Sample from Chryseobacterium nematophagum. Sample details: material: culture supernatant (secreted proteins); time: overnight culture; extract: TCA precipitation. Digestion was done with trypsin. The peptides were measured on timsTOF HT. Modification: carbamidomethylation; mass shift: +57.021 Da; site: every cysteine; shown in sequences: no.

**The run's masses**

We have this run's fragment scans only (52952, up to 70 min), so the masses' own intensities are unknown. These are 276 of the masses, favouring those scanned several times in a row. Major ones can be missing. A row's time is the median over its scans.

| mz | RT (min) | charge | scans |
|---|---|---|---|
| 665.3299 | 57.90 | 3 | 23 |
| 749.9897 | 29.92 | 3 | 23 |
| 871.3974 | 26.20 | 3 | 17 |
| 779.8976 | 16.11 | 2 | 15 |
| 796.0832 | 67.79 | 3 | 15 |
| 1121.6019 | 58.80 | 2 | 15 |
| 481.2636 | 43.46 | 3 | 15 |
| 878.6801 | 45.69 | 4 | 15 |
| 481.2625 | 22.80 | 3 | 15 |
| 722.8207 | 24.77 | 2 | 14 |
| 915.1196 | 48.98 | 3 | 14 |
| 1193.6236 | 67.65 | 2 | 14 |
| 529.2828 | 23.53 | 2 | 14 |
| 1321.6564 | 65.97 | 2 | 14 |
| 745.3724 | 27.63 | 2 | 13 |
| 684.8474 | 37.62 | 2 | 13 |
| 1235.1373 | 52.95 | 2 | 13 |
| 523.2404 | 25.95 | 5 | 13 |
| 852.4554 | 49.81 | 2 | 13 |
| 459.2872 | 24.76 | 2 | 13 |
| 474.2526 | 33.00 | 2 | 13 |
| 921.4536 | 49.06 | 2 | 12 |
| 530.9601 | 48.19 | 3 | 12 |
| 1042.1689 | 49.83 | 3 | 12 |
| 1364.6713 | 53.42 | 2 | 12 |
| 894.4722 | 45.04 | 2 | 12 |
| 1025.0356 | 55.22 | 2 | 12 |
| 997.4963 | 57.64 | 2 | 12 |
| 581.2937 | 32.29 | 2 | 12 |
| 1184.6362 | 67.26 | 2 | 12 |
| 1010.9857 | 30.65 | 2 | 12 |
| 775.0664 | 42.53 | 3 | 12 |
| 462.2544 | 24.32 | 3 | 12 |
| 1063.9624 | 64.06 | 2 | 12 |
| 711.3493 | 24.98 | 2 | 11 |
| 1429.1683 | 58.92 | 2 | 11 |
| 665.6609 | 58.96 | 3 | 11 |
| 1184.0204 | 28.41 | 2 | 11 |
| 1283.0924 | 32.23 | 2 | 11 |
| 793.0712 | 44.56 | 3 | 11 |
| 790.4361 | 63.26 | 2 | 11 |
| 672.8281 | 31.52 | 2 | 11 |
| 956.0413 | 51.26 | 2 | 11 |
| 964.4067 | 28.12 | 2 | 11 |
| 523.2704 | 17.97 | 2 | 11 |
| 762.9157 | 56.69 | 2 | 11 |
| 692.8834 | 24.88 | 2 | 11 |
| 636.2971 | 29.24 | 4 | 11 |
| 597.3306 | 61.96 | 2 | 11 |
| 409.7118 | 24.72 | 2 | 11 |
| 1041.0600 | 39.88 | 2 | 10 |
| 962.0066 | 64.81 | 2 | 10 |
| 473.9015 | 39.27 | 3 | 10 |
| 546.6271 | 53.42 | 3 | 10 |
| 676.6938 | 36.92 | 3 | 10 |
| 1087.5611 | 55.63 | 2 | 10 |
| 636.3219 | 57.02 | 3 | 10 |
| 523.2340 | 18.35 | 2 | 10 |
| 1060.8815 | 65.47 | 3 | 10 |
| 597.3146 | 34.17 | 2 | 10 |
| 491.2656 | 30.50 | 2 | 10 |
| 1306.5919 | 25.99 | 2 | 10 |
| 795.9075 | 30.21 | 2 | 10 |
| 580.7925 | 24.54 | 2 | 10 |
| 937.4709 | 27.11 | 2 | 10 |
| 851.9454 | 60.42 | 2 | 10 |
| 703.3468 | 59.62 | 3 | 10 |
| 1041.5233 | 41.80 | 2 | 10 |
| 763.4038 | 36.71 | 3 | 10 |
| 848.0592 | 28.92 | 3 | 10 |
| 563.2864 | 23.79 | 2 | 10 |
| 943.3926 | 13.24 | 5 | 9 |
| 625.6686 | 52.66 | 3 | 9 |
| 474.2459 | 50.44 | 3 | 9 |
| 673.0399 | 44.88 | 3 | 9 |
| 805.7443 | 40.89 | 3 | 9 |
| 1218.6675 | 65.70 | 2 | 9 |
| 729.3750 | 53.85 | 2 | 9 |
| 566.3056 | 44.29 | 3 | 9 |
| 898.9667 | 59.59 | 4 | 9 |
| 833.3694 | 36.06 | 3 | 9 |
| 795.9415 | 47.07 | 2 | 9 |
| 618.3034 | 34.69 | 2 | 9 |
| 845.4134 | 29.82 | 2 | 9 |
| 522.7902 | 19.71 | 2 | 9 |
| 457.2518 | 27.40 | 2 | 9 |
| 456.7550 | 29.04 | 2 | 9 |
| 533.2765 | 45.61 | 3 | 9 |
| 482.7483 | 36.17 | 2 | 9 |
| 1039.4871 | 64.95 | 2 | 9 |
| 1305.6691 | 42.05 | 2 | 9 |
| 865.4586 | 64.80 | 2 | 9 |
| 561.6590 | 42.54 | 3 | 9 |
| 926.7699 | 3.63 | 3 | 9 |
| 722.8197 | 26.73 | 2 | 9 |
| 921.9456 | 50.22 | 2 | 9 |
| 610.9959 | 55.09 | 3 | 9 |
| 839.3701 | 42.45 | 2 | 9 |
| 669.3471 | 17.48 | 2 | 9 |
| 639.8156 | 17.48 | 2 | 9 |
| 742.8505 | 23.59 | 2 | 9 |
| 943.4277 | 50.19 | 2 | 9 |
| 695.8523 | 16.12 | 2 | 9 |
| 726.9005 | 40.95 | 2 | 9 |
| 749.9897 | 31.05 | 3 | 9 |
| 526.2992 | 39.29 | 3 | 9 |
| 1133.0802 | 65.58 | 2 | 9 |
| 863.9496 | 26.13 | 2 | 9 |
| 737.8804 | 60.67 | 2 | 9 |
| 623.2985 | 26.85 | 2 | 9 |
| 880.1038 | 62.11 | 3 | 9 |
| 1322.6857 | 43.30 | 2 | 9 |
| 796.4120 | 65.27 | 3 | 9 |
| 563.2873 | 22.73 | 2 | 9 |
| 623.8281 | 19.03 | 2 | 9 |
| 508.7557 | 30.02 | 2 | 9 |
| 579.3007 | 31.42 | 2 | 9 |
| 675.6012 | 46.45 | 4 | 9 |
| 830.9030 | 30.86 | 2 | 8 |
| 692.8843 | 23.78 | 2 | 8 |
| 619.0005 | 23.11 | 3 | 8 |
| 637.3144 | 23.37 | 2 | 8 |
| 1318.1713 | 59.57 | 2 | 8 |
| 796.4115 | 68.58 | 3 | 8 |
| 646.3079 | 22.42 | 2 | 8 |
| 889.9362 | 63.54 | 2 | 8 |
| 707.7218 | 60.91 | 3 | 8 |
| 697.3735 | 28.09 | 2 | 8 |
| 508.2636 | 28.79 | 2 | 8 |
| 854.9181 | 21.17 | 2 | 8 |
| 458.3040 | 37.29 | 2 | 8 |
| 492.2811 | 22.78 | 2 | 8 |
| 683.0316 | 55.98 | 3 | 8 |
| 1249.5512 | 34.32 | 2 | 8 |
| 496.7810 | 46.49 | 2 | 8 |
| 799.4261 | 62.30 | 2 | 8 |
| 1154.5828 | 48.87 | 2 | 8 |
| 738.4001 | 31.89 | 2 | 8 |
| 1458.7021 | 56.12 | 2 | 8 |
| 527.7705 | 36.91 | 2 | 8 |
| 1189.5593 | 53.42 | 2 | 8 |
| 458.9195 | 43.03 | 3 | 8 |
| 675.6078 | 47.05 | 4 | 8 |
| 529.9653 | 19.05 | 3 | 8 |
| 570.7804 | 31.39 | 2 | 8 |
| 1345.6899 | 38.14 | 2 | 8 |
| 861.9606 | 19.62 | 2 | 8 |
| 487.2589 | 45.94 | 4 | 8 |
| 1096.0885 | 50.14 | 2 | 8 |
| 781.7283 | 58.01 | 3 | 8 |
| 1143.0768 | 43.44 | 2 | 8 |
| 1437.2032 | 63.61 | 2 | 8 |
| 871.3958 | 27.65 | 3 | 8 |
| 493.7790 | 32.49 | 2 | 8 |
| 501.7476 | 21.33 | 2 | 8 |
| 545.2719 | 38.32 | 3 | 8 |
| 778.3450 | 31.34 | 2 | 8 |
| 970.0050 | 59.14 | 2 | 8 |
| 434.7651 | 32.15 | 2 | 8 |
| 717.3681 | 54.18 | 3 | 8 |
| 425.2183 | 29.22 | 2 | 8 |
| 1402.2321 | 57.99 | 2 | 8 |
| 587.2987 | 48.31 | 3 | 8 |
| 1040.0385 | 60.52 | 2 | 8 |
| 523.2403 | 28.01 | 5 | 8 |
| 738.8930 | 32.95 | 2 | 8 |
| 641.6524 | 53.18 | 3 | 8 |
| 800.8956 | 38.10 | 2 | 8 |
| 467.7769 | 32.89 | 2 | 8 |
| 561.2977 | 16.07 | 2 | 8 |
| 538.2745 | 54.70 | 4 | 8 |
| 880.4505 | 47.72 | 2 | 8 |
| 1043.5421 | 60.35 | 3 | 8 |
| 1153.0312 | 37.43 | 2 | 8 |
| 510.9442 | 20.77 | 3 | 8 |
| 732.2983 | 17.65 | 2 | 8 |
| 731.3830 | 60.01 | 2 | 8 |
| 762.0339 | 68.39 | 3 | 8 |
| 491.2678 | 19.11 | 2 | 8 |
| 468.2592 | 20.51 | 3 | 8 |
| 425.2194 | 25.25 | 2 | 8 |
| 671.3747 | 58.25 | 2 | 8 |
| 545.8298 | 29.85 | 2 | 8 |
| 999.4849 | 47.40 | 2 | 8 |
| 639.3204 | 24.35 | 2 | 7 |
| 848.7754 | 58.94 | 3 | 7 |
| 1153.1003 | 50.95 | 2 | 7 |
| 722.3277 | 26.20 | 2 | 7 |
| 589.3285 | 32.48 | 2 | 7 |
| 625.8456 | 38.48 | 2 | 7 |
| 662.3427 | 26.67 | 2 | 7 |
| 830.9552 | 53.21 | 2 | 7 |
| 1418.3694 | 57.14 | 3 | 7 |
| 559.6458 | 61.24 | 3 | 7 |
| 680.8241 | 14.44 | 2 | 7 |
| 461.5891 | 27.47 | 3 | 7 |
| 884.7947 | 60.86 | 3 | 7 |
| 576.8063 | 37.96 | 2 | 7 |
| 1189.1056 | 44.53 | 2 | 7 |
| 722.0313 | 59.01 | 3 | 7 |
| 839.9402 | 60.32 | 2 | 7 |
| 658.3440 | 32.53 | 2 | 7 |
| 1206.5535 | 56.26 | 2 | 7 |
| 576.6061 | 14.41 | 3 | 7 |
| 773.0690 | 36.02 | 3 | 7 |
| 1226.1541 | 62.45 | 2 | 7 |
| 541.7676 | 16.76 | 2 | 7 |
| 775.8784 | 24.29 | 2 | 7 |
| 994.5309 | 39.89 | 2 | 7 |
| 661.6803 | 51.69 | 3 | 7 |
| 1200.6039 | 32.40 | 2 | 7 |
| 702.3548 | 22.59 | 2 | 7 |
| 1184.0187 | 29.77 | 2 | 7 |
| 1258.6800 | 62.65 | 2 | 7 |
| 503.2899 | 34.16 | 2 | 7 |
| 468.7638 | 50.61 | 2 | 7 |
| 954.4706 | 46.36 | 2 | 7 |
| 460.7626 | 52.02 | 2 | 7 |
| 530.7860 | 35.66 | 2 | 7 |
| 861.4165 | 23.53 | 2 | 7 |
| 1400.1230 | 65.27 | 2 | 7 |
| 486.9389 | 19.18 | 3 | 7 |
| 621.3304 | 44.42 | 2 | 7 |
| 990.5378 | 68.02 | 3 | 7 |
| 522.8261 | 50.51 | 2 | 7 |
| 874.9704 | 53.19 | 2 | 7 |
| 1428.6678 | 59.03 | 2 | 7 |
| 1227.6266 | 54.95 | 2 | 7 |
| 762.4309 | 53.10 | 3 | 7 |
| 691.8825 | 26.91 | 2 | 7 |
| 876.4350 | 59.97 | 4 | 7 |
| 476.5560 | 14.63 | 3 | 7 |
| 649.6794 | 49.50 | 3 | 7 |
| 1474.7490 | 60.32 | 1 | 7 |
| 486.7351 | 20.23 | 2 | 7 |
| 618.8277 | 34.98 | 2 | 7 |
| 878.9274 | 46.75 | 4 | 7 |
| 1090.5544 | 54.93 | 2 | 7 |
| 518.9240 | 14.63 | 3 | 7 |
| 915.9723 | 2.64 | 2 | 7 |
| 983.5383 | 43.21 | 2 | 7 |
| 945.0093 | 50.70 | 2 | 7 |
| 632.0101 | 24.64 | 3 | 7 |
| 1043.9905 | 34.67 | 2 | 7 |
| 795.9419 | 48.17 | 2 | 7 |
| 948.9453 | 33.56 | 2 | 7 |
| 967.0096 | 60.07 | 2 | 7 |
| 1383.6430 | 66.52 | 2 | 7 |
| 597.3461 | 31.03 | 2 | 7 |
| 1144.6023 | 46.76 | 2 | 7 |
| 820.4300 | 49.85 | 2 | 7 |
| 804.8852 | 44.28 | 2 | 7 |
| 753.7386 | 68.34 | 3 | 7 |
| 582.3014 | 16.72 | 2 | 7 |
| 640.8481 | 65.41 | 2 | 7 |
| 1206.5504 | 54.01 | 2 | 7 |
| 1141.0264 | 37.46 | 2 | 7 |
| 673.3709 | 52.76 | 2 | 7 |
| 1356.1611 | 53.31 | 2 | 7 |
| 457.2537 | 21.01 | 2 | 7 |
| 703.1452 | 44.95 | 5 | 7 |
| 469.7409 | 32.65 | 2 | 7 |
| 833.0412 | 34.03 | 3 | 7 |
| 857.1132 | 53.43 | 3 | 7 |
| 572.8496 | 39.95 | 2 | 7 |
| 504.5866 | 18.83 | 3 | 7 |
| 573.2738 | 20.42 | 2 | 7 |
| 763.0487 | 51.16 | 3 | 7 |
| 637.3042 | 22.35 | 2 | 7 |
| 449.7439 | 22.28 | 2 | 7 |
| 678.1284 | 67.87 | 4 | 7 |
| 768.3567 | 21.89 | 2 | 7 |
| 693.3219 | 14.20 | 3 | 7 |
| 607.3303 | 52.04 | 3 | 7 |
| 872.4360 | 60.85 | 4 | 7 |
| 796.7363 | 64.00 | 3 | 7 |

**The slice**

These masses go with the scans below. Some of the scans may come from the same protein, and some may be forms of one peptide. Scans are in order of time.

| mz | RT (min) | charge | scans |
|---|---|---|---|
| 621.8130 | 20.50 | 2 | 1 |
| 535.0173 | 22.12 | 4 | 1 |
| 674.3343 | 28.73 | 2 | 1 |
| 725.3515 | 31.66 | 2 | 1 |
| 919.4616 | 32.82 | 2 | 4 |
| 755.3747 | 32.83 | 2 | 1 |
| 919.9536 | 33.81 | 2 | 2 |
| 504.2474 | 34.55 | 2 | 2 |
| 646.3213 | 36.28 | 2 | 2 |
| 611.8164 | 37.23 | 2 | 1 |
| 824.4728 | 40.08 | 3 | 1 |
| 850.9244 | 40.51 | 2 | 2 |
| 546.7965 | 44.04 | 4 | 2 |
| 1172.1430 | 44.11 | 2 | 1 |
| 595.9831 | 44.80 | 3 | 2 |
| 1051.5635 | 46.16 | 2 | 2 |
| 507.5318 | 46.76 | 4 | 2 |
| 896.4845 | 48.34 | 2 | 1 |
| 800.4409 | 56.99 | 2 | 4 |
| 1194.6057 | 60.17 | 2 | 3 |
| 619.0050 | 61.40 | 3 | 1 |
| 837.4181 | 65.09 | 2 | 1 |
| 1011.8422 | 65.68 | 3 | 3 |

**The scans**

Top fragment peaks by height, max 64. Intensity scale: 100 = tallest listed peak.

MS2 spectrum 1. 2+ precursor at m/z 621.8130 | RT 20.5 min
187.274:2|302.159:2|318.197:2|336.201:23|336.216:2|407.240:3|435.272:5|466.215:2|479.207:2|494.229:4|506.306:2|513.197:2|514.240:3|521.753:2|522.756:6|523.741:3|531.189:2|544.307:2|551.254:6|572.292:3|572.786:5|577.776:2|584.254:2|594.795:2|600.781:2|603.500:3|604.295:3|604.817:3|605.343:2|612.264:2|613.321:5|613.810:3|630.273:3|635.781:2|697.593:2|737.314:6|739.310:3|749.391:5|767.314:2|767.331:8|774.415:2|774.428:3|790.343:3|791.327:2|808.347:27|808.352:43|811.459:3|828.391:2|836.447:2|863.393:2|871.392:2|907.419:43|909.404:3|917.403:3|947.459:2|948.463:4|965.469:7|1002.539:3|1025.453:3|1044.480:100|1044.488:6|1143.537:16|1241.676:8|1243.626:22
Peptide call: VVHVANESEMK, probability 0.99
Source protein: M1 family peptidase (D1632_04505, A0A3M7LFW3)
Fragment assignments: 1044.480 y9 | 907.419 y8 | 808.352 y7 | 336.201 b3 | 1143.537 y10 | 965.469 b9 | 737.314 y6 | 435.272 b4 | 749.391 b7 | 494.229 y4 | 790.343 y7-H2O | 407.240 int. VHVA | 318.197 b3-H2O | 791.327 y7-NH3 | 947.459 b9-H2O | 506.306 b5

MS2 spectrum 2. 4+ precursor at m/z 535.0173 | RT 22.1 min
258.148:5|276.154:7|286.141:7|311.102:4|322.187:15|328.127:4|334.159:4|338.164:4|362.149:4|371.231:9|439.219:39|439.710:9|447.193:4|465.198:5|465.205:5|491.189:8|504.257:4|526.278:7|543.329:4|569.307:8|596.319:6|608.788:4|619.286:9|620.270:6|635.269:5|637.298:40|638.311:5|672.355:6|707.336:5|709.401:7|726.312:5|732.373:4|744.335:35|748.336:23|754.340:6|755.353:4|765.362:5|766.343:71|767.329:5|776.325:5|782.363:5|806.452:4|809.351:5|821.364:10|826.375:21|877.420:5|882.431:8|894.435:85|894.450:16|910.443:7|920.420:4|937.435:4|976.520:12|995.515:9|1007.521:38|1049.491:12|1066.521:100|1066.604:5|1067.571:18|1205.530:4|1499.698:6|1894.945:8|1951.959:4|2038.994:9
Peptide call: IELM[+15.9949]APTKETPSMTMALEK, probability 0.75; or IELMAPTKETPSM[+15.9949]TMALEK, probability 0.05
Positional isomers that this scan does not fully resolve.
Source protein: Uroporphyrinogen-III synthase (D1631_02310, A0A3M7TLA0)
Fragment assignments, assuming the first: 619.286 y11++ | 371.231 y3-H2O | 1894.945 y17 | 882.431 y16-H2O++ | 276.154 y2 | 910.443 y8 | 258.148 y2-H2O | 765.362 b14-NH3++ | 504.257 y9++

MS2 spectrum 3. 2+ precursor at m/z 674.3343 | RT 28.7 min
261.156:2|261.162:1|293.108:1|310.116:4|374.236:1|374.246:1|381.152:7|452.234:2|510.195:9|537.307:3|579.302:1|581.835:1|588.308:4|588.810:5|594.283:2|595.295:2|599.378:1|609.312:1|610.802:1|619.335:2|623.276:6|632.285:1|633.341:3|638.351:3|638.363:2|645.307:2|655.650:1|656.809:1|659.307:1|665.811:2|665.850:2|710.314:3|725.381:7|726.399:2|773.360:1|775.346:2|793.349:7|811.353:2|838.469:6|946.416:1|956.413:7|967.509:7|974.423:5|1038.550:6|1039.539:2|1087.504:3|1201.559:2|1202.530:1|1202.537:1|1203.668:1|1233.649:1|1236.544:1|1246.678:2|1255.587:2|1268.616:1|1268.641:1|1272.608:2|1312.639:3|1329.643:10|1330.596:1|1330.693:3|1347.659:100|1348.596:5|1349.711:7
Peptide call: GDHAEISTYLNK, probability 0.99
Source protein: Fe-S-binding domain-containing protein (D1632_05255, A0A3M7LC55)
Fragment assignments: 1347.659 prec | 510.195 b5 | 956.413 b9-H2O | 725.381 y6 | 967.509 y8 | 381.152 b4 | 793.349 b8-H2O | 1038.550 y9 | 623.276 b6 | 838.469 y7 | 588.810 y10++ isotope | 974.423 b9 | 588.308 y10++ | 310.116 b3 | 1087.504 b10 | 638.351 y5 | 710.314 b7 | 537.307 y4 | 811.353 b8 | 261.156 y2 | 665.811 prec-NH3++ | 1272.608 y11-H2O | 1201.559 b11 | 374.236 y3 | 579.302 y10-H2O++

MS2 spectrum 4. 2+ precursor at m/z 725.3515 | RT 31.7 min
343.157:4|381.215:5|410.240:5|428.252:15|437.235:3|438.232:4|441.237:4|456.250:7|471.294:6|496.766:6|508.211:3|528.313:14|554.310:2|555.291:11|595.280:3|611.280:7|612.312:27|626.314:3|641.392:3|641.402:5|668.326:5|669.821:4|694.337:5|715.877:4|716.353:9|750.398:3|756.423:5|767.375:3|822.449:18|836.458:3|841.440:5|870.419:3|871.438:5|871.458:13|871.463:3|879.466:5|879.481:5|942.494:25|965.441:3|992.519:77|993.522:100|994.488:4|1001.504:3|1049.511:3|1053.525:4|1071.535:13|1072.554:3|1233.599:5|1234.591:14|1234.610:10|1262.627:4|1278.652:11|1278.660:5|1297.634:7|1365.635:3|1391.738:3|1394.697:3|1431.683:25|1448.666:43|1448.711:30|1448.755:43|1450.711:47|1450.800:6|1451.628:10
Peptide call: NTYEADDLGPNIK, probability 0.99
Source protein: Fe-S-binding domain-containing protein (D1632_05255, A0A3M7LC55)
Fragment assignments: 942.494 y9 | 528.313 y5 | 1234.591 y11 | 871.458 y8 | 1071.535 y10 | 716.353 prec-H2O++ | 471.294 y4 | 668.326 y12++ | 756.423 y7 | 641.402 y6 | 1053.525 y10-H2O | 508.211 b4

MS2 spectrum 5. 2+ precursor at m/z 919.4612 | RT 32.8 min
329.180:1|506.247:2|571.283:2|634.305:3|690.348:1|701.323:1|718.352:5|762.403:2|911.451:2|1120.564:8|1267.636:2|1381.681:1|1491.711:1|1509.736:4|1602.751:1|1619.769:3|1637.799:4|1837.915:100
Peptide call: SLQQNFPNFKQEETK, probability 0.99
Source protein: Uroporphyrinogen-III synthase (D1631_02310, A0A3M7TLA0)
Fragment assignments: 1837.915 prec | 1120.564 y9 | 718.352 b6 | 1509.736 y12 | 1637.799 y13 | 1619.769 y13-H2O | 634.305 y5 | 571.283 b5 | 1267.636 y10 | 762.403 y6 | 506.247 y4 | 1491.711 y12-H2O | 701.323 b6-NH3 | 1381.681 y11 | 329.180 b3

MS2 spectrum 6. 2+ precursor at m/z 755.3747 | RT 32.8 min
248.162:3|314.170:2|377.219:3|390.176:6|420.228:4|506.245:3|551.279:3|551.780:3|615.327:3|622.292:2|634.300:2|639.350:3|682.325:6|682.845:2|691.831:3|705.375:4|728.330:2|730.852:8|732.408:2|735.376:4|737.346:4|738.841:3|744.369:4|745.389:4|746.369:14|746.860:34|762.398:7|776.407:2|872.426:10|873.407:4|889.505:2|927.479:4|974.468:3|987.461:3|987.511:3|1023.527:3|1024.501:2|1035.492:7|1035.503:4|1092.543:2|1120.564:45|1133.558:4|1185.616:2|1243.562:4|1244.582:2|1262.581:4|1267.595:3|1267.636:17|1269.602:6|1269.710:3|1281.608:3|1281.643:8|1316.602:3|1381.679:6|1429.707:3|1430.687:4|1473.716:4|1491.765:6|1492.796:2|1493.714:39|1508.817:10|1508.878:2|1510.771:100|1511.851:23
Compared with scan 5, the neutral mass is about 328.17 Da lighter. The peaks in common include scan 5's y4, y5, y6, y9, y10 and y11. Shifted by that mass: that scan's b6 to 390.176 (b3 here).
Peptide call: QNFPNFKQEETK, probability 0.99
Source protein: Uroporphyrinogen-III synthase (D1631_02310, A0A3M7TLA0)
Fragment assignments: 1120.564 y9 | 746.860 prec-NH3++ | 1267.636 y10 | 746.369 prec-H2O++ | 762.398 y6 | 682.325 b11++ | 390.176 b3 | 1381.679 y11 | 1262.581 b10 | 744.369 int. PNFKQE | 1133.558 b9 | 506.245 y4 | 248.162 y2 | 551.780 y9-H2O++ | 987.461 b8-NH3 | 615.327 int. PNFKQ | 1023.527 y8 | 634.300 y5 | 1244.582 b10-H2O

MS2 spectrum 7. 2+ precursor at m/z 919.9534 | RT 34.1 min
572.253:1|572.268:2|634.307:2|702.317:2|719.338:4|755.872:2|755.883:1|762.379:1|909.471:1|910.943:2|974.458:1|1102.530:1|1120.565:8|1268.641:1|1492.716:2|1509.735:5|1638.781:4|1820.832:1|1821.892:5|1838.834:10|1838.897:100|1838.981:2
Against scan 5, this peptide measures about 0.98 Da heavier. Recurring here: that scan's y5, y9 and y12. Moved by the same mass: scan 5's b5 to 572.268, b6 to 719.338, y13 to 1638.781.
Peptide call: SLQ[+0.9840]QNFPNFKQEETK, probability 0.70; or SLQQ[+0.9840]NFPNFKQEETK, probability 0.15
Positional isomers that this scan does not fully resolve.
Source protein: Uroporphyrinogen-III synthase (D1631_02310, A0A3M7TLA0)
Fragment assignments, assuming the first: 1838.897 prec | 1120.565 y9 | 1509.735 y12 | 1638.781 y13 | 719.338 b6 | 634.307 y5 | 1492.716 y12-NH3 | 910.943 prec-H2O++ | 702.317 b6-NH3 | 572.268 b5 | 909.471 y7

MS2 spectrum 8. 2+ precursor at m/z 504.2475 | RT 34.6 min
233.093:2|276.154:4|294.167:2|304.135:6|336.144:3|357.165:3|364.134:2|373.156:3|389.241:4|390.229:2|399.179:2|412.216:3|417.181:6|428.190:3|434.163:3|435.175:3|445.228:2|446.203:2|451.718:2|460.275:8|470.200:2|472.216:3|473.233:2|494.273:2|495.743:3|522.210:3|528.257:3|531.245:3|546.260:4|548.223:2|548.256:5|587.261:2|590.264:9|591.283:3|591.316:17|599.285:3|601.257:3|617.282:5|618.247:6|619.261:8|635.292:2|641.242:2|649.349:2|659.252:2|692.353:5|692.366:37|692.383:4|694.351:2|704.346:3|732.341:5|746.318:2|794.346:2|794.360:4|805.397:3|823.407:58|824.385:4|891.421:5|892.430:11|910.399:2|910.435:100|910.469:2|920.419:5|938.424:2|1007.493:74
Peptide call: PSMTMALEK, probability 0.99
Source protein: Uroporphyrinogen-III synthase (D1631_02310, A0A3M7TLA0)
Fragment assignments: 910.435 y8 | 1007.493 prec | 823.407 y7 | 692.366 y6 | 591.316 y5 | 892.430 y8-H2O | 460.275 y4 | 619.261 b6 | 304.135 int. TMA | 417.181 b4 | 732.341 b7 | 389.241 y3 | 276.154 y2 | 601.257 b6-H2O | 495.743 prec-NH3++ | 704.346 a7 | 805.397 y7-H2O | 435.175 int. MTMA | 548.223 b5 | 364.134 int. MTM

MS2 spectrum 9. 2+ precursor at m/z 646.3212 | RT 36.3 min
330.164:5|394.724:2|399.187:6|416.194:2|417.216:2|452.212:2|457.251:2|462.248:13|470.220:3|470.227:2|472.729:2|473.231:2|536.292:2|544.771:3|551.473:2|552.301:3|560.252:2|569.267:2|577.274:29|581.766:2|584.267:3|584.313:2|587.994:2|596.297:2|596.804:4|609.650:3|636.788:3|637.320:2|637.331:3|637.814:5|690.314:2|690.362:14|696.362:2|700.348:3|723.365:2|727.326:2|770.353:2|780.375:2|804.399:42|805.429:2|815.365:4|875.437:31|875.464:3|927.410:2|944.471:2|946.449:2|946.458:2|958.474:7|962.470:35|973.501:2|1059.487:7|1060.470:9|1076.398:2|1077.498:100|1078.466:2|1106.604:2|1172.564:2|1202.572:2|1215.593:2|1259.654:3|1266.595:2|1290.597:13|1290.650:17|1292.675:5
Peptide call: TLDSANIDWTR, probability 0.99
Source protein: Uroporphyrinogen-III synthase (D1631_02310, A0A3M7TLA0)
Fragment assignments: 1077.498 y9 | 804.399 y6 | 962.470 y8 | 875.437 y7 | 577.274 y4 | 690.362 y5 | 462.248 y3 | 1060.470 y9-NH3 | 1059.487 y9-H2O | 399.187 b4-H2O | 330.164 b3 | 584.267 b6-H2O | 470.227 b5-H2O | 473.231 y8-H2O++ isotope | 1172.564 y10-H2O | 637.320 prec-H2O++ | 472.729 y8-H2O++ | 560.252 y4-NH3

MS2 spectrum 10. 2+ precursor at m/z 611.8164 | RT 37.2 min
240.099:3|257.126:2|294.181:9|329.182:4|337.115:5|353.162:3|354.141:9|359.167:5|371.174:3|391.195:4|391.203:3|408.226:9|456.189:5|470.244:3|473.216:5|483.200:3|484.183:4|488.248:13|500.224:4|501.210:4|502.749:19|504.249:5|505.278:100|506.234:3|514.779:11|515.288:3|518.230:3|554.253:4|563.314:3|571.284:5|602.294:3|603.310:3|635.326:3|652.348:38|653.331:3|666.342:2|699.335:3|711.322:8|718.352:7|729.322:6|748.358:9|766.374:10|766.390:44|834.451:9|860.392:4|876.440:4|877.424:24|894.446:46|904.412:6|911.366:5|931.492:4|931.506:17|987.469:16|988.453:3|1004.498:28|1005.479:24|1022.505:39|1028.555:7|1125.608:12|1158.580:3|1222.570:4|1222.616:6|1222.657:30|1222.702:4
Relative to scan 5, this peptide measures about 615.29 Da lighter. Recurring here: that scan's b3, b5 and b6. Shifted by that mass: that scan's y9 to 505.278 (y4 here), y10 to 652.348 (y5 here), y11 to 766.390 (y6 here), y12 to 894.446 (y7 here), y13 to 1022.505 (y8 here).
Peptide call: SLQQNFPNFK, probability 0.99
Source protein: Uroporphyrinogen-III synthase (D1631_02310, A0A3M7TLA0)
Fragment assignments: 505.278 y4 | 894.446 y7 | 766.390 y6 | 1022.505 y8 | 652.348 y5 | 1005.479 y8-NH3 | 877.424 y7-NH3 | 488.248 y4-NH3 | 408.226 y3 | 294.181 y2 | 718.352 b6 | 1222.616 prec | 571.284 b5 | 473.216 int. NFPN | 329.182 b3 | 554.253 b5-NH3 | 391.195 y3-NH3 | 635.326 y5-NH3 | 257.126 int. QQ

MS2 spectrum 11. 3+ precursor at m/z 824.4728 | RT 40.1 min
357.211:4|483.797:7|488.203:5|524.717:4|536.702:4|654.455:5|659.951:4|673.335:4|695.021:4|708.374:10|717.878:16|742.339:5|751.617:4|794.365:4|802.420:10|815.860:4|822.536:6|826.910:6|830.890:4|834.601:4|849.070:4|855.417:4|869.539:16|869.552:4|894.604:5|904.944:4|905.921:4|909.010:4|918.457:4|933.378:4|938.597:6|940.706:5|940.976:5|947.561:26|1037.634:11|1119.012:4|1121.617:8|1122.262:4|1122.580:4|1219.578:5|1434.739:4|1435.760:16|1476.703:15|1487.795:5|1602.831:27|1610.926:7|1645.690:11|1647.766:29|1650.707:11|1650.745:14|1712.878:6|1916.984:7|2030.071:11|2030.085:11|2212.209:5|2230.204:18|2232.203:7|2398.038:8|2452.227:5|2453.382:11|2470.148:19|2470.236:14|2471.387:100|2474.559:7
Peptide call: IKSILVSQPAPSESSPYLDIAKK, probability 0.90
Source protein: Uroporphyrinogen-III synthase (D1631_02310, A0A3M7TLA0)
Fragment assignments: 1602.831 y15 | 947.561 y8 | 2230.204 y21 | 869.539 b8 | 717.878 y13++ | 2030.085 y19 | 1037.634 b10 | 1121.617 y10 | 1916.984 y18 | 483.797 b9++ | 1712.878 y16-H2O | 654.455 b6 | 1487.795 y14-H2O | 2212.209 y21-H2O | 1434.739 y13

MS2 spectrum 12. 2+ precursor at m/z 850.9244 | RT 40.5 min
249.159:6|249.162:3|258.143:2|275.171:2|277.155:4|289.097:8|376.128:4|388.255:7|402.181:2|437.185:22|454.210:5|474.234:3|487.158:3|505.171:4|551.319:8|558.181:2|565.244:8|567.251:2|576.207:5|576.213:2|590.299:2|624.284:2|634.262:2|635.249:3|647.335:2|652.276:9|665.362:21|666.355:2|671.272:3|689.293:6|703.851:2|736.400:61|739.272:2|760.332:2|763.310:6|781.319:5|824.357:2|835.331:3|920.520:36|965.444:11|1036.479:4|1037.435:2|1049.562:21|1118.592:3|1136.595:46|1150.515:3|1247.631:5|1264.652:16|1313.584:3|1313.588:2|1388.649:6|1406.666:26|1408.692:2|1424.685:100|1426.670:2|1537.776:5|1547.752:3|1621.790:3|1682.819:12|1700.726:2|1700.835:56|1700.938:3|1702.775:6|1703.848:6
Peptide call: YICQSEAIANYLQK, probability 0.99
Source protein: Uroporphyrinogen-III synthase (D1631_02310, A0A3M7TLA0)
Fragment assignments: 1424.685 y12 | 736.400 y6 | 1700.835 prec | 1136.595 y10 | 920.520 y8 | 1406.666 y12-H2O | 437.185 b3 | 665.362 y5 | 1049.562 y9 | 1264.652 y11 | 965.444 b8 | 652.276 b5 | 551.319 y4 | 565.244 b4 | 289.097 int. CQ | 388.255 y3 | 763.310 b6-H2O | 249.159 a2 | 781.319 b6 | 1537.776 y13 | 1247.631 y11-NH3 | 277.155 b2 | 1036.479 b9 | 376.128 int. CQS | 505.171 int. CQSE | 835.331 b7-NH3 | 1150.515 b10 | 1313.584 b11 | 1118.592 y10-H2O | 635.249 b5-NH3 | 634.262 b5-H2O | 1426.670 b12 | 258.143 y2-NH3 | 402.181 int. ICQ | 624.284 a5 | 275.171 y2

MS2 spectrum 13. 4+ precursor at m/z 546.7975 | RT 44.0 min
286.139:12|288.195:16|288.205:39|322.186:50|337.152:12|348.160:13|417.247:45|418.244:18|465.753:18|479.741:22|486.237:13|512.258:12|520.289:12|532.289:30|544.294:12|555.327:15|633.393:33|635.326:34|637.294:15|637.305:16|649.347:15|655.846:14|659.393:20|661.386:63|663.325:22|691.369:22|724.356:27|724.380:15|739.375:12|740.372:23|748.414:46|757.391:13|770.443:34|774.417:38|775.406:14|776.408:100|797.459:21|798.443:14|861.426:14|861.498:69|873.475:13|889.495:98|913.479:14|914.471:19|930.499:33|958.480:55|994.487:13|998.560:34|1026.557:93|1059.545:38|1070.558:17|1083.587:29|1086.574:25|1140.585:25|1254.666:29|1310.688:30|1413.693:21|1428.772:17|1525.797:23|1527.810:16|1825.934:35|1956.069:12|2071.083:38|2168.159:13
Peptide call: IDFRPFIHVEGVDNKELR, probability 0.99
Source protein: Uroporphyrinogen-III synthase (D1631_02310, A0A3M7TLA0)
Fragment assignments: 776.408 b6 | 889.495 b7 | 1026.557 b8 | 861.498 a7 | 748.414 a6 | 417.247 y3 | 288.205 y2 | 774.417 y6 | 2071.083 y17 | 1059.545 y9 | 998.560 a8 | 930.499 y8 | 532.289 b4 | 1254.666 b10 | 1140.585 y10-H2O | 1525.797 b13 | 659.393 y5 | 465.753 y8++ | 913.479 y8-NH3 | 757.391 y6-NH3 | 873.475 y7 | 1956.069 y16 | 286.139 int. VEG

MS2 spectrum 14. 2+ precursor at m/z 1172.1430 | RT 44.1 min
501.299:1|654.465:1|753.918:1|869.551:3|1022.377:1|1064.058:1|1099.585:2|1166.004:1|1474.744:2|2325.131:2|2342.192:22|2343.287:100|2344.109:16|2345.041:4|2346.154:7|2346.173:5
Peptide call: IKSILVSQPAPSESSPYLDIAK, probability 0.60
Source protein: Uroporphyrinogen-III synthase (D1631_02310, A0A3M7TLA0), if the peptide is right
Fragment assignments: 2343.287 prec | 869.551 b8 | 1474.744 y14 | 753.918 b15-H2O++ | 654.465 b6

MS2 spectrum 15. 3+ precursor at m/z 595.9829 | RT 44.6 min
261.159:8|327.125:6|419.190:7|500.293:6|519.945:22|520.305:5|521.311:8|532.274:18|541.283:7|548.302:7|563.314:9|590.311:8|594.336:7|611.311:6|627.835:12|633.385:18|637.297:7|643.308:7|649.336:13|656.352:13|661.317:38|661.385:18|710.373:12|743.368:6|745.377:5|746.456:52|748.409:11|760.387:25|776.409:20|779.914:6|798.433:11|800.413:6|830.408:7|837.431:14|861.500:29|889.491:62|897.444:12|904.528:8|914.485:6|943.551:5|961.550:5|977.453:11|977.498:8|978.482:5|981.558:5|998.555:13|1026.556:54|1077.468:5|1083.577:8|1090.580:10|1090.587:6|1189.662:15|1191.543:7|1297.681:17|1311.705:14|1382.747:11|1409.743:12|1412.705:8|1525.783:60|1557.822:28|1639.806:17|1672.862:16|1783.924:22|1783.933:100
Relative to scan 13, the neutral mass is about 398.23 Da lighter. Shared peaks include scan 13's b6, b7, b8 and b13. Shifted by that mass: scan 13's y5 to 261.159 (y2 here), y8 to 532.274 (y5 here), y9 to 661.317 (y6 here), y16 to 1557.822 (y13 here), y17 to 1672.862 (y14 here).
Peptide call: IDFRPFIHVEGVDNK, probability 0.99
Source protein: Uroporphyrinogen-III synthase (D1631_02310, A0A3M7TLA0)
Fragment assignments: 889.491 b7 | 1525.783 b13 | 1026.556 b8 | 661.317 y6 | 861.500 a7 | 1557.822 y13 | 760.387 y7 | 519.945 y13+++ | 776.409 b6 | 532.274 y5 | 1639.806 b14 | 1672.862 y14 | 1311.705 b11 | 656.352 b11++ | 998.555 a8 | 627.835 b10++ | 897.444 y8 | 563.314 b9++ | 590.311 prec-NH3+++ | 261.159 y2 | 643.308 y6-H2O | 548.302 int. FRPF | 743.368 y7-NH3

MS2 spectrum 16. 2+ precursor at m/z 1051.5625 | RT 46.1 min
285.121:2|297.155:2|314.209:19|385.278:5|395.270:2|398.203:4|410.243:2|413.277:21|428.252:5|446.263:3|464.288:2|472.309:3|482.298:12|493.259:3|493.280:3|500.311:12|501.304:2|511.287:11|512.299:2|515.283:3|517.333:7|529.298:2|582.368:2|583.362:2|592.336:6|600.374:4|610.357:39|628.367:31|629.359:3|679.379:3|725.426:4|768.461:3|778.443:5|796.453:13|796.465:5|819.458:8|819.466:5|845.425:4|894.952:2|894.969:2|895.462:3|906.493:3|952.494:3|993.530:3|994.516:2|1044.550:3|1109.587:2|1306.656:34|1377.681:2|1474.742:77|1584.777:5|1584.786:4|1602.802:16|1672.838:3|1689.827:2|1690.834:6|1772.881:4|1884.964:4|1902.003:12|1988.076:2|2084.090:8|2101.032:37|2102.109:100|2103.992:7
Peptide call: SILVSQPAPSESSPYLDIAK, probability 0.99
Source protein: Uroporphyrinogen-III synthase (D1631_02310, A0A3M7TLA0)
Fragment assignments: 2102.109 prec | 1474.742 y14 | 610.357 b6-H2O | 1306.656 y12 | 628.367 b6 | 413.277 b4 | 314.209 b3 | 1602.802 y15 | 796.453 b8 | 500.311 b5 | 1902.003 y18 | 482.298 b5-H2O | 819.458 y7 | 428.252 y4-H2O | 778.443 b8-H2O | 600.374 a6 | 725.426 b7 | 845.425 y16++ | 1884.964 b18 | 1584.786 y15-H2O | 906.493 y8 | 993.530 y9 | 446.263 y4 | 768.461 a8 | 1672.838 y16-NH3 | 1689.827 y16 | 297.155 int. QPA | 1109.587 b11 | 1377.681 y13 | 894.952 y17++ | 395.270 b4-H2O

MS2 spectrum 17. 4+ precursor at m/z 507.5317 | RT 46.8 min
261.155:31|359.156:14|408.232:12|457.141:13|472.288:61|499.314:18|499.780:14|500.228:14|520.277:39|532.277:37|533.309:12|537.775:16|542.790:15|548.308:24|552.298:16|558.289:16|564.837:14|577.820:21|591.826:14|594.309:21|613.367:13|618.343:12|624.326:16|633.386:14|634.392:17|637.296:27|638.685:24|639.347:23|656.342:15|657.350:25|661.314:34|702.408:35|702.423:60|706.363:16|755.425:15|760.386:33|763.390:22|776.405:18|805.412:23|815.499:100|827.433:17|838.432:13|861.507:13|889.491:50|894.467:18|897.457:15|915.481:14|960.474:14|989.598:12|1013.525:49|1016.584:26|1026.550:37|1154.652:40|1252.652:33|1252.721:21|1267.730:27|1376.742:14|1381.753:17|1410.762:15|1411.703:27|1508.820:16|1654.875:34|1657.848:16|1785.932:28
Against scan 15, this peptide measures about 241.17 Da heavier. Shared peaks include scan 15's y2, y5, y6, y7 and y8. Shifted by that mass: scan 15's b8 to 1267.730 (b10 here).
Peptide call: IKIDFRPFIHVEGVDNK, probability 0.99
Source protein: Uroporphyrinogen-III synthase (D1631_02310, A0A3M7TLA0)
Fragment assignments: 532.277 y5 | 661.314 y6 | 760.386 y7 | 261.155 y2 | 1785.932 y15 | 1267.730 b10 | 638.685 y16+++ | 558.289 y14+++ | 1410.762 y12 | 897.457 y8 | 359.156 y3-NH3

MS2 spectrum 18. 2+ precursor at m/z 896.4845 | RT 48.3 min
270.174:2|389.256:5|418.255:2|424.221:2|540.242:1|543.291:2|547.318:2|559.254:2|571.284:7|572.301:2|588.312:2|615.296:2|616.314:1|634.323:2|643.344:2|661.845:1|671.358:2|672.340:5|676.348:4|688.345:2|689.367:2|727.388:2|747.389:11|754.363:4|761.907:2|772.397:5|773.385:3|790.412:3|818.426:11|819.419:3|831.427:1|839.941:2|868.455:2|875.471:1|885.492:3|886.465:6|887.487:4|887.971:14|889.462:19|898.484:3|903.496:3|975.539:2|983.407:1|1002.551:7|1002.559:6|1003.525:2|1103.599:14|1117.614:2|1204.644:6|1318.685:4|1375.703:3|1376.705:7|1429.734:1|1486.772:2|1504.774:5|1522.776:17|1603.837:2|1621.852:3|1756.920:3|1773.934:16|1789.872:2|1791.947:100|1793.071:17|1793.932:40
Peptide call: IGVFGNTTLAAAEETGLK, probability 0.99
Source protein: Uroporphyrinogen-III synthase (D1631_02310, A0A3M7TLA0)
Fragment assignments: 1791.947 prec | 889.462 y9 | 1522.776 y15 | 887.971 prec-NH3++ | 1103.599 y11 | 818.426 y8 | 747.389 y7 | 1002.551 y10 | 571.284 b6-NH3 | 886.465 b9-NH3 | 1204.644 y12 | 672.340 b7-NH3 | 1504.774 y15-H2O | 772.397 b8-H2O | 676.348 y6 | 1318.685 y13 | 887.487 prec-H2O++ | 885.492 b9-H2O | 790.412 b8 | 773.385 b8-NH3 | 1621.852 y16 | 1375.703 y14 | 903.496 b9 | 839.941 y17++ | 588.312 b6 | 1603.837 y16-H2O | 547.318 y5 | 671.358 b7-H2O | 543.291 y11-H2O++ | 689.367 b7 | 831.427 y17-NH3++

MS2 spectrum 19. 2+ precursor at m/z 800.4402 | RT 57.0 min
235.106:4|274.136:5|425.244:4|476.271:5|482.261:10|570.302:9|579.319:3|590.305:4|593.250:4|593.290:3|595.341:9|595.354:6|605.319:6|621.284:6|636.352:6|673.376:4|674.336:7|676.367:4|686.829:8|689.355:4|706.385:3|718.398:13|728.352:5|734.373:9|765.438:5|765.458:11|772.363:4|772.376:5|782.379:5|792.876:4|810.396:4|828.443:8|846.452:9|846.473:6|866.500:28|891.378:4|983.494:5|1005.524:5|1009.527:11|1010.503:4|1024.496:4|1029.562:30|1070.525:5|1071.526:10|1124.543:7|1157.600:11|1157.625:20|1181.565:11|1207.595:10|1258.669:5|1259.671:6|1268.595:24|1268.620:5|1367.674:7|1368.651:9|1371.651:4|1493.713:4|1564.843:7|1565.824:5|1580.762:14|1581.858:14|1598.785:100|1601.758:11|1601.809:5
Peptide call: IDLTQYTGIIFTSK, probability 0.99
Source protein: Uroporphyrinogen-III synthase (D1631_02310, A0A3M7TLA0)
Fragment assignments: 1029.562 y9 | 866.500 y8 | 1157.625 y10 | 765.458 y7 | 482.261 y4 | 734.373 b6 | 595.341 y5 | 1259.671 y11 isotope | 1258.669 y11 | 1005.524 b9 | 425.244 b4-H2O | 579.319 y10++

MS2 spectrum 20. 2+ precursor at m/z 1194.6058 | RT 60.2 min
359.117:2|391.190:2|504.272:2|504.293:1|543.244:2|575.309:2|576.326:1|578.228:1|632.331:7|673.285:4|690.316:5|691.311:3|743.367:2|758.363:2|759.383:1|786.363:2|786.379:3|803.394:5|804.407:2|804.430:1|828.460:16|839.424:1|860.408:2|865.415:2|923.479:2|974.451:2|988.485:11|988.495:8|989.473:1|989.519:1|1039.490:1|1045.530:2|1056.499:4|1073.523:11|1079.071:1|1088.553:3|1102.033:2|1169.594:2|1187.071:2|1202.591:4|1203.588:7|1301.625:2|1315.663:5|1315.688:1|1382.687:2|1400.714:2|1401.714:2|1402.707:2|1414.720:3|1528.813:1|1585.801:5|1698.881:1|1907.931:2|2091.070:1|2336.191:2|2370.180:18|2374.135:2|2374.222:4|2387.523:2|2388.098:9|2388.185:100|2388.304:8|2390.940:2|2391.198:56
Peptide call: ALDNEFIGNVIDVCPVGALTDR, probability 0.99
Source protein: Fe-S-binding domain-containing protein (D1632_05255, A0A3M7LC55)
Fragment assignments: 2388.185 prec | 828.460 y8 | 988.485 y9 | 1073.523 b10 | 632.331 y6 | 1585.801 y15 | 803.394 b7 | 1315.663 y12 | 690.316 b6 | 673.285 b6-NH3 | 1056.499 b10-NH3 | 1202.591 y11 | 1414.720 y13 | 504.272 y4 | 786.363 b7-NH3 | 543.244 b5 | 974.451 b9 | 860.408 b8 | 1301.625 b12 | 575.309 y5 | 1045.530 a10 | 1402.707 b13 2nd isotope | 359.117 int. DNE | 1169.594 b11-NH3 | 391.190 y3 | 1401.714 b13 isotope | 1382.687 b13-H2O | 1400.714 b13 | 923.479 y17++ | 1698.881 y16

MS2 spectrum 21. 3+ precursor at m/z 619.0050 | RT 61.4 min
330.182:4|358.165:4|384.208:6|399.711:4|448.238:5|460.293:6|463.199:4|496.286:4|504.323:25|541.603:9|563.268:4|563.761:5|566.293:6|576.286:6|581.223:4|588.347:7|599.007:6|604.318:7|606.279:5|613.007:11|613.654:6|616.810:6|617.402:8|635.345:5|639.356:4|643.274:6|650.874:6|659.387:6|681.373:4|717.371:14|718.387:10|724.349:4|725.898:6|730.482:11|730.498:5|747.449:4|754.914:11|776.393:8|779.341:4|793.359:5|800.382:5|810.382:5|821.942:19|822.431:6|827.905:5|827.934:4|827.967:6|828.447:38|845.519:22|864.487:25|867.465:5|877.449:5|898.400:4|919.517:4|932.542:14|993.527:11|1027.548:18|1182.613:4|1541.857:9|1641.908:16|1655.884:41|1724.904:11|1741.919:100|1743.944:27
Peptide call: ISFGEKNFSDLLPLFK, probability 0.99
Source protein: Uroporphyrinogen-III synthase (D1631_02310, A0A3M7TLA0)
Fragment assignments: 1741.919 y15 | 504.323 y4 | 845.519 y7 | 932.542 y8 | 1724.904 y15-NH3 | 730.482 y6 | 613.007 prec-H2O+++ | 776.393 b7 | 617.402 y5 | 725.898 y12++ | 330.182 b3-H2O | 563.268 b10++ | 827.934 y14++

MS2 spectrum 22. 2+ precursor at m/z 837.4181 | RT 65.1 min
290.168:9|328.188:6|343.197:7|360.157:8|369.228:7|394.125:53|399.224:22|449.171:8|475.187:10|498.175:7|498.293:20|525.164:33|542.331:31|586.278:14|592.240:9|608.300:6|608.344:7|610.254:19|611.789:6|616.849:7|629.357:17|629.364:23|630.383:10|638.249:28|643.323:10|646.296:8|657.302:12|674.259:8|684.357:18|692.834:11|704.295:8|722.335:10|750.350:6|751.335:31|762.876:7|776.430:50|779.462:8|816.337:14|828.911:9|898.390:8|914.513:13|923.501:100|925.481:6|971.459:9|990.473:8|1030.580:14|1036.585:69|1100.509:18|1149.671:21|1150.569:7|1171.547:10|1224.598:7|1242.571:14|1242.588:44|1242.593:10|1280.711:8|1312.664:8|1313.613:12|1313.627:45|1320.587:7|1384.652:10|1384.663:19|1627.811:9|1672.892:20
Peptide call: DYDMLIFFSPQGIK, probability 0.99
Source protein: Uroporphyrinogen-III synthase (D1631_02310, A0A3M7TLA0)
Fragment assignments: 923.501 y8 | 1036.585 y9 | 394.125 b3 | 776.430 y7 | 525.164 b4 | 542.331 y5 | 751.335 b6 | 638.249 b5 | 629.364 y6 | 1149.671 y10 | 610.254 a5 | 828.911 prec-NH3++ | 1280.711 y11 | 360.157 int. DML

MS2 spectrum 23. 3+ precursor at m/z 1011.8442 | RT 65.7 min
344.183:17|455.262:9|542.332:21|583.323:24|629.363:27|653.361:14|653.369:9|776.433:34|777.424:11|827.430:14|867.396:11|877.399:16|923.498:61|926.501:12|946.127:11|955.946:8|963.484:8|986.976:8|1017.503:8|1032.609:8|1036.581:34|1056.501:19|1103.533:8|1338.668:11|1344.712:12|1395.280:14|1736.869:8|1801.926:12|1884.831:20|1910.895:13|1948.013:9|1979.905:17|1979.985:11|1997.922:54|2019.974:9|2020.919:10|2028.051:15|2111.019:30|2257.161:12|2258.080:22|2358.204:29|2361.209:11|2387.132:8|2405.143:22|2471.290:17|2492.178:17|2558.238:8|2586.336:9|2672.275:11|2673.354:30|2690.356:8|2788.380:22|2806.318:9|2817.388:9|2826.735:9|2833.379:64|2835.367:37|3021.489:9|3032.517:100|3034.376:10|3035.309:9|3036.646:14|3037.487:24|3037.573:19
Relative to scan 22, this peptide measures about 1359.69 Da heavier. Shared peaks include scan 22's y5, y6, y7, y8 and y9. Moved by the same mass: scan 22's b4 to 1884.831 (b16 here), b5 to 1997.922 (b17 here), b6 to 2111.019 (b18 here).
Peptide call: TVCSDLTDINIKDYDMLIFFSPQGIK, probability 0.99
Source protein: Uroporphyrinogen-III synthase (D1631_02310, A0A3M7TLA0)
Fragment assignments: 2833.379 y24 | 923.498 y8 | 1997.922 b17 | 776.433 y7 | 1036.581 y9 | 2673.354 y23 | 2111.019 b18 | 2358.204 y20 | 629.363 y6 | 2405.143 b20 | 2258.080 b19 | 542.332 y5 | 1884.831 b16 | 2471.290 y21 | 2492.178 b21 | 1979.905 b17-H2O | 877.399 b15++ | 2257.161 y19 | 1801.926 y15 | 2586.336 y22 | 2387.132 b20-H2O

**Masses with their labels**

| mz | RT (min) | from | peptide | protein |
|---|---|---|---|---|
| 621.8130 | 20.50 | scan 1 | VVHVANESEMK | M1 family peptidase (A0A3M7LFW3) |
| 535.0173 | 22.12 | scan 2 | IELM[+15.9949]APTKETPSMTMALEK (site uncertain) | Uroporphyrinogen-III synthase (A0A3M7TLA0) |
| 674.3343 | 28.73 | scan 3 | GDHAEISTYLNK | Fe-S-binding domain-containing protein (A0A3M7LC55) |
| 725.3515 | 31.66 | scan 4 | NTYEADDLGPNIK | Fe-S-binding domain-containing protein (A0A3M7LC55) |
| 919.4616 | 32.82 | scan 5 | SLQQNFPNFKQEETK | Uroporphyrinogen-III synthase (A0A3M7TLA0) |
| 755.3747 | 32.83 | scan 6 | QNFPNFKQEETK | Uroporphyrinogen-III synthase (A0A3M7TLA0) |
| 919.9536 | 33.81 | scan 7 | SLQ[+0.9840]QNFPNFKQEETK (site uncertain) | Uroporphyrinogen-III synthase (A0A3M7TLA0) |
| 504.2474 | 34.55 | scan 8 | PSMTMALEK | Uroporphyrinogen-III synthase (A0A3M7TLA0) |
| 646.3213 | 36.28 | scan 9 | TLDSANIDWTR | Uroporphyrinogen-III synthase (A0A3M7TLA0) |
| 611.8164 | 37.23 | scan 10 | SLQQNFPNFK | Uroporphyrinogen-III synthase (A0A3M7TLA0) |
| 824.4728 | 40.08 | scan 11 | IKSILVSQPAPSESSPYLDIAKK | Uroporphyrinogen-III synthase (A0A3M7TLA0) |
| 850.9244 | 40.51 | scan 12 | YICQSEAIANYLQK | Uroporphyrinogen-III synthase (A0A3M7TLA0) |
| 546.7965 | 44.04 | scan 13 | IDFRPFIHVEGVDNKELR | Uroporphyrinogen-III synthase (A0A3M7TLA0) |
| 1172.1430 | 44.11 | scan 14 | IKSILVSQPAPSESSPYLDIAK (uncertain) | Uroporphyrinogen-III synthase (A0A3M7TLA0), if the peptide is right |
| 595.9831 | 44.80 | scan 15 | IDFRPFIHVEGVDNK | Uroporphyrinogen-III synthase (A0A3M7TLA0) |
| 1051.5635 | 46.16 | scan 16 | SILVSQPAPSESSPYLDIAK | Uroporphyrinogen-III synthase (A0A3M7TLA0) |
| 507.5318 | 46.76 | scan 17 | IKIDFRPFIHVEGVDNK | Uroporphyrinogen-III synthase (A0A3M7TLA0) |
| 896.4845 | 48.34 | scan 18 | IGVFGNTTLAAAEETGLK | Uroporphyrinogen-III synthase (A0A3M7TLA0) |
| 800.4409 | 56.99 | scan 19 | IDLTQYTGIIFTSK | Uroporphyrinogen-III synthase (A0A3M7TLA0) |
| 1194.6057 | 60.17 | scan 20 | ALDNEFIGNVIDVCPVGALTDR | Fe-S-binding domain-containing protein (A0A3M7LC55) |
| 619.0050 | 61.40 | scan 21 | ISFGEKNFSDLLPLFK | Uroporphyrinogen-III synthase (A0A3M7TLA0) |
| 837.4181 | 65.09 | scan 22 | DYDMLIFFSPQGIK | Uroporphyrinogen-III synthase (A0A3M7TLA0) |
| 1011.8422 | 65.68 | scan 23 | TVCSDLTDINIKDYDMLIFFSPQGIK | Uroporphyrinogen-III synthase (A0A3M7TLA0) |

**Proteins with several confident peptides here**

- Scans 2, 5, 6, 7, 8, 9, 10, 11, 12, 13, 15, 16, 17, 18, 19, 21, 22 and 23: 17 peptides of Uroporphyrinogen-III synthase (D1631_02310, A0A3M7TLA0). These scans cover residues 3-25, 28-47, 51-64, 87-100, 109-124, 146-156 and 162-239 of its 246 residues. Scan 14 may belong here too.
- Scans 3, 4 and 20: 3 peptides of Fe-S-binding domain-containing protein (D1632_05255, A0A3M7LC55). These scans cover residues 146-158 and 189-222 of its 332 residues.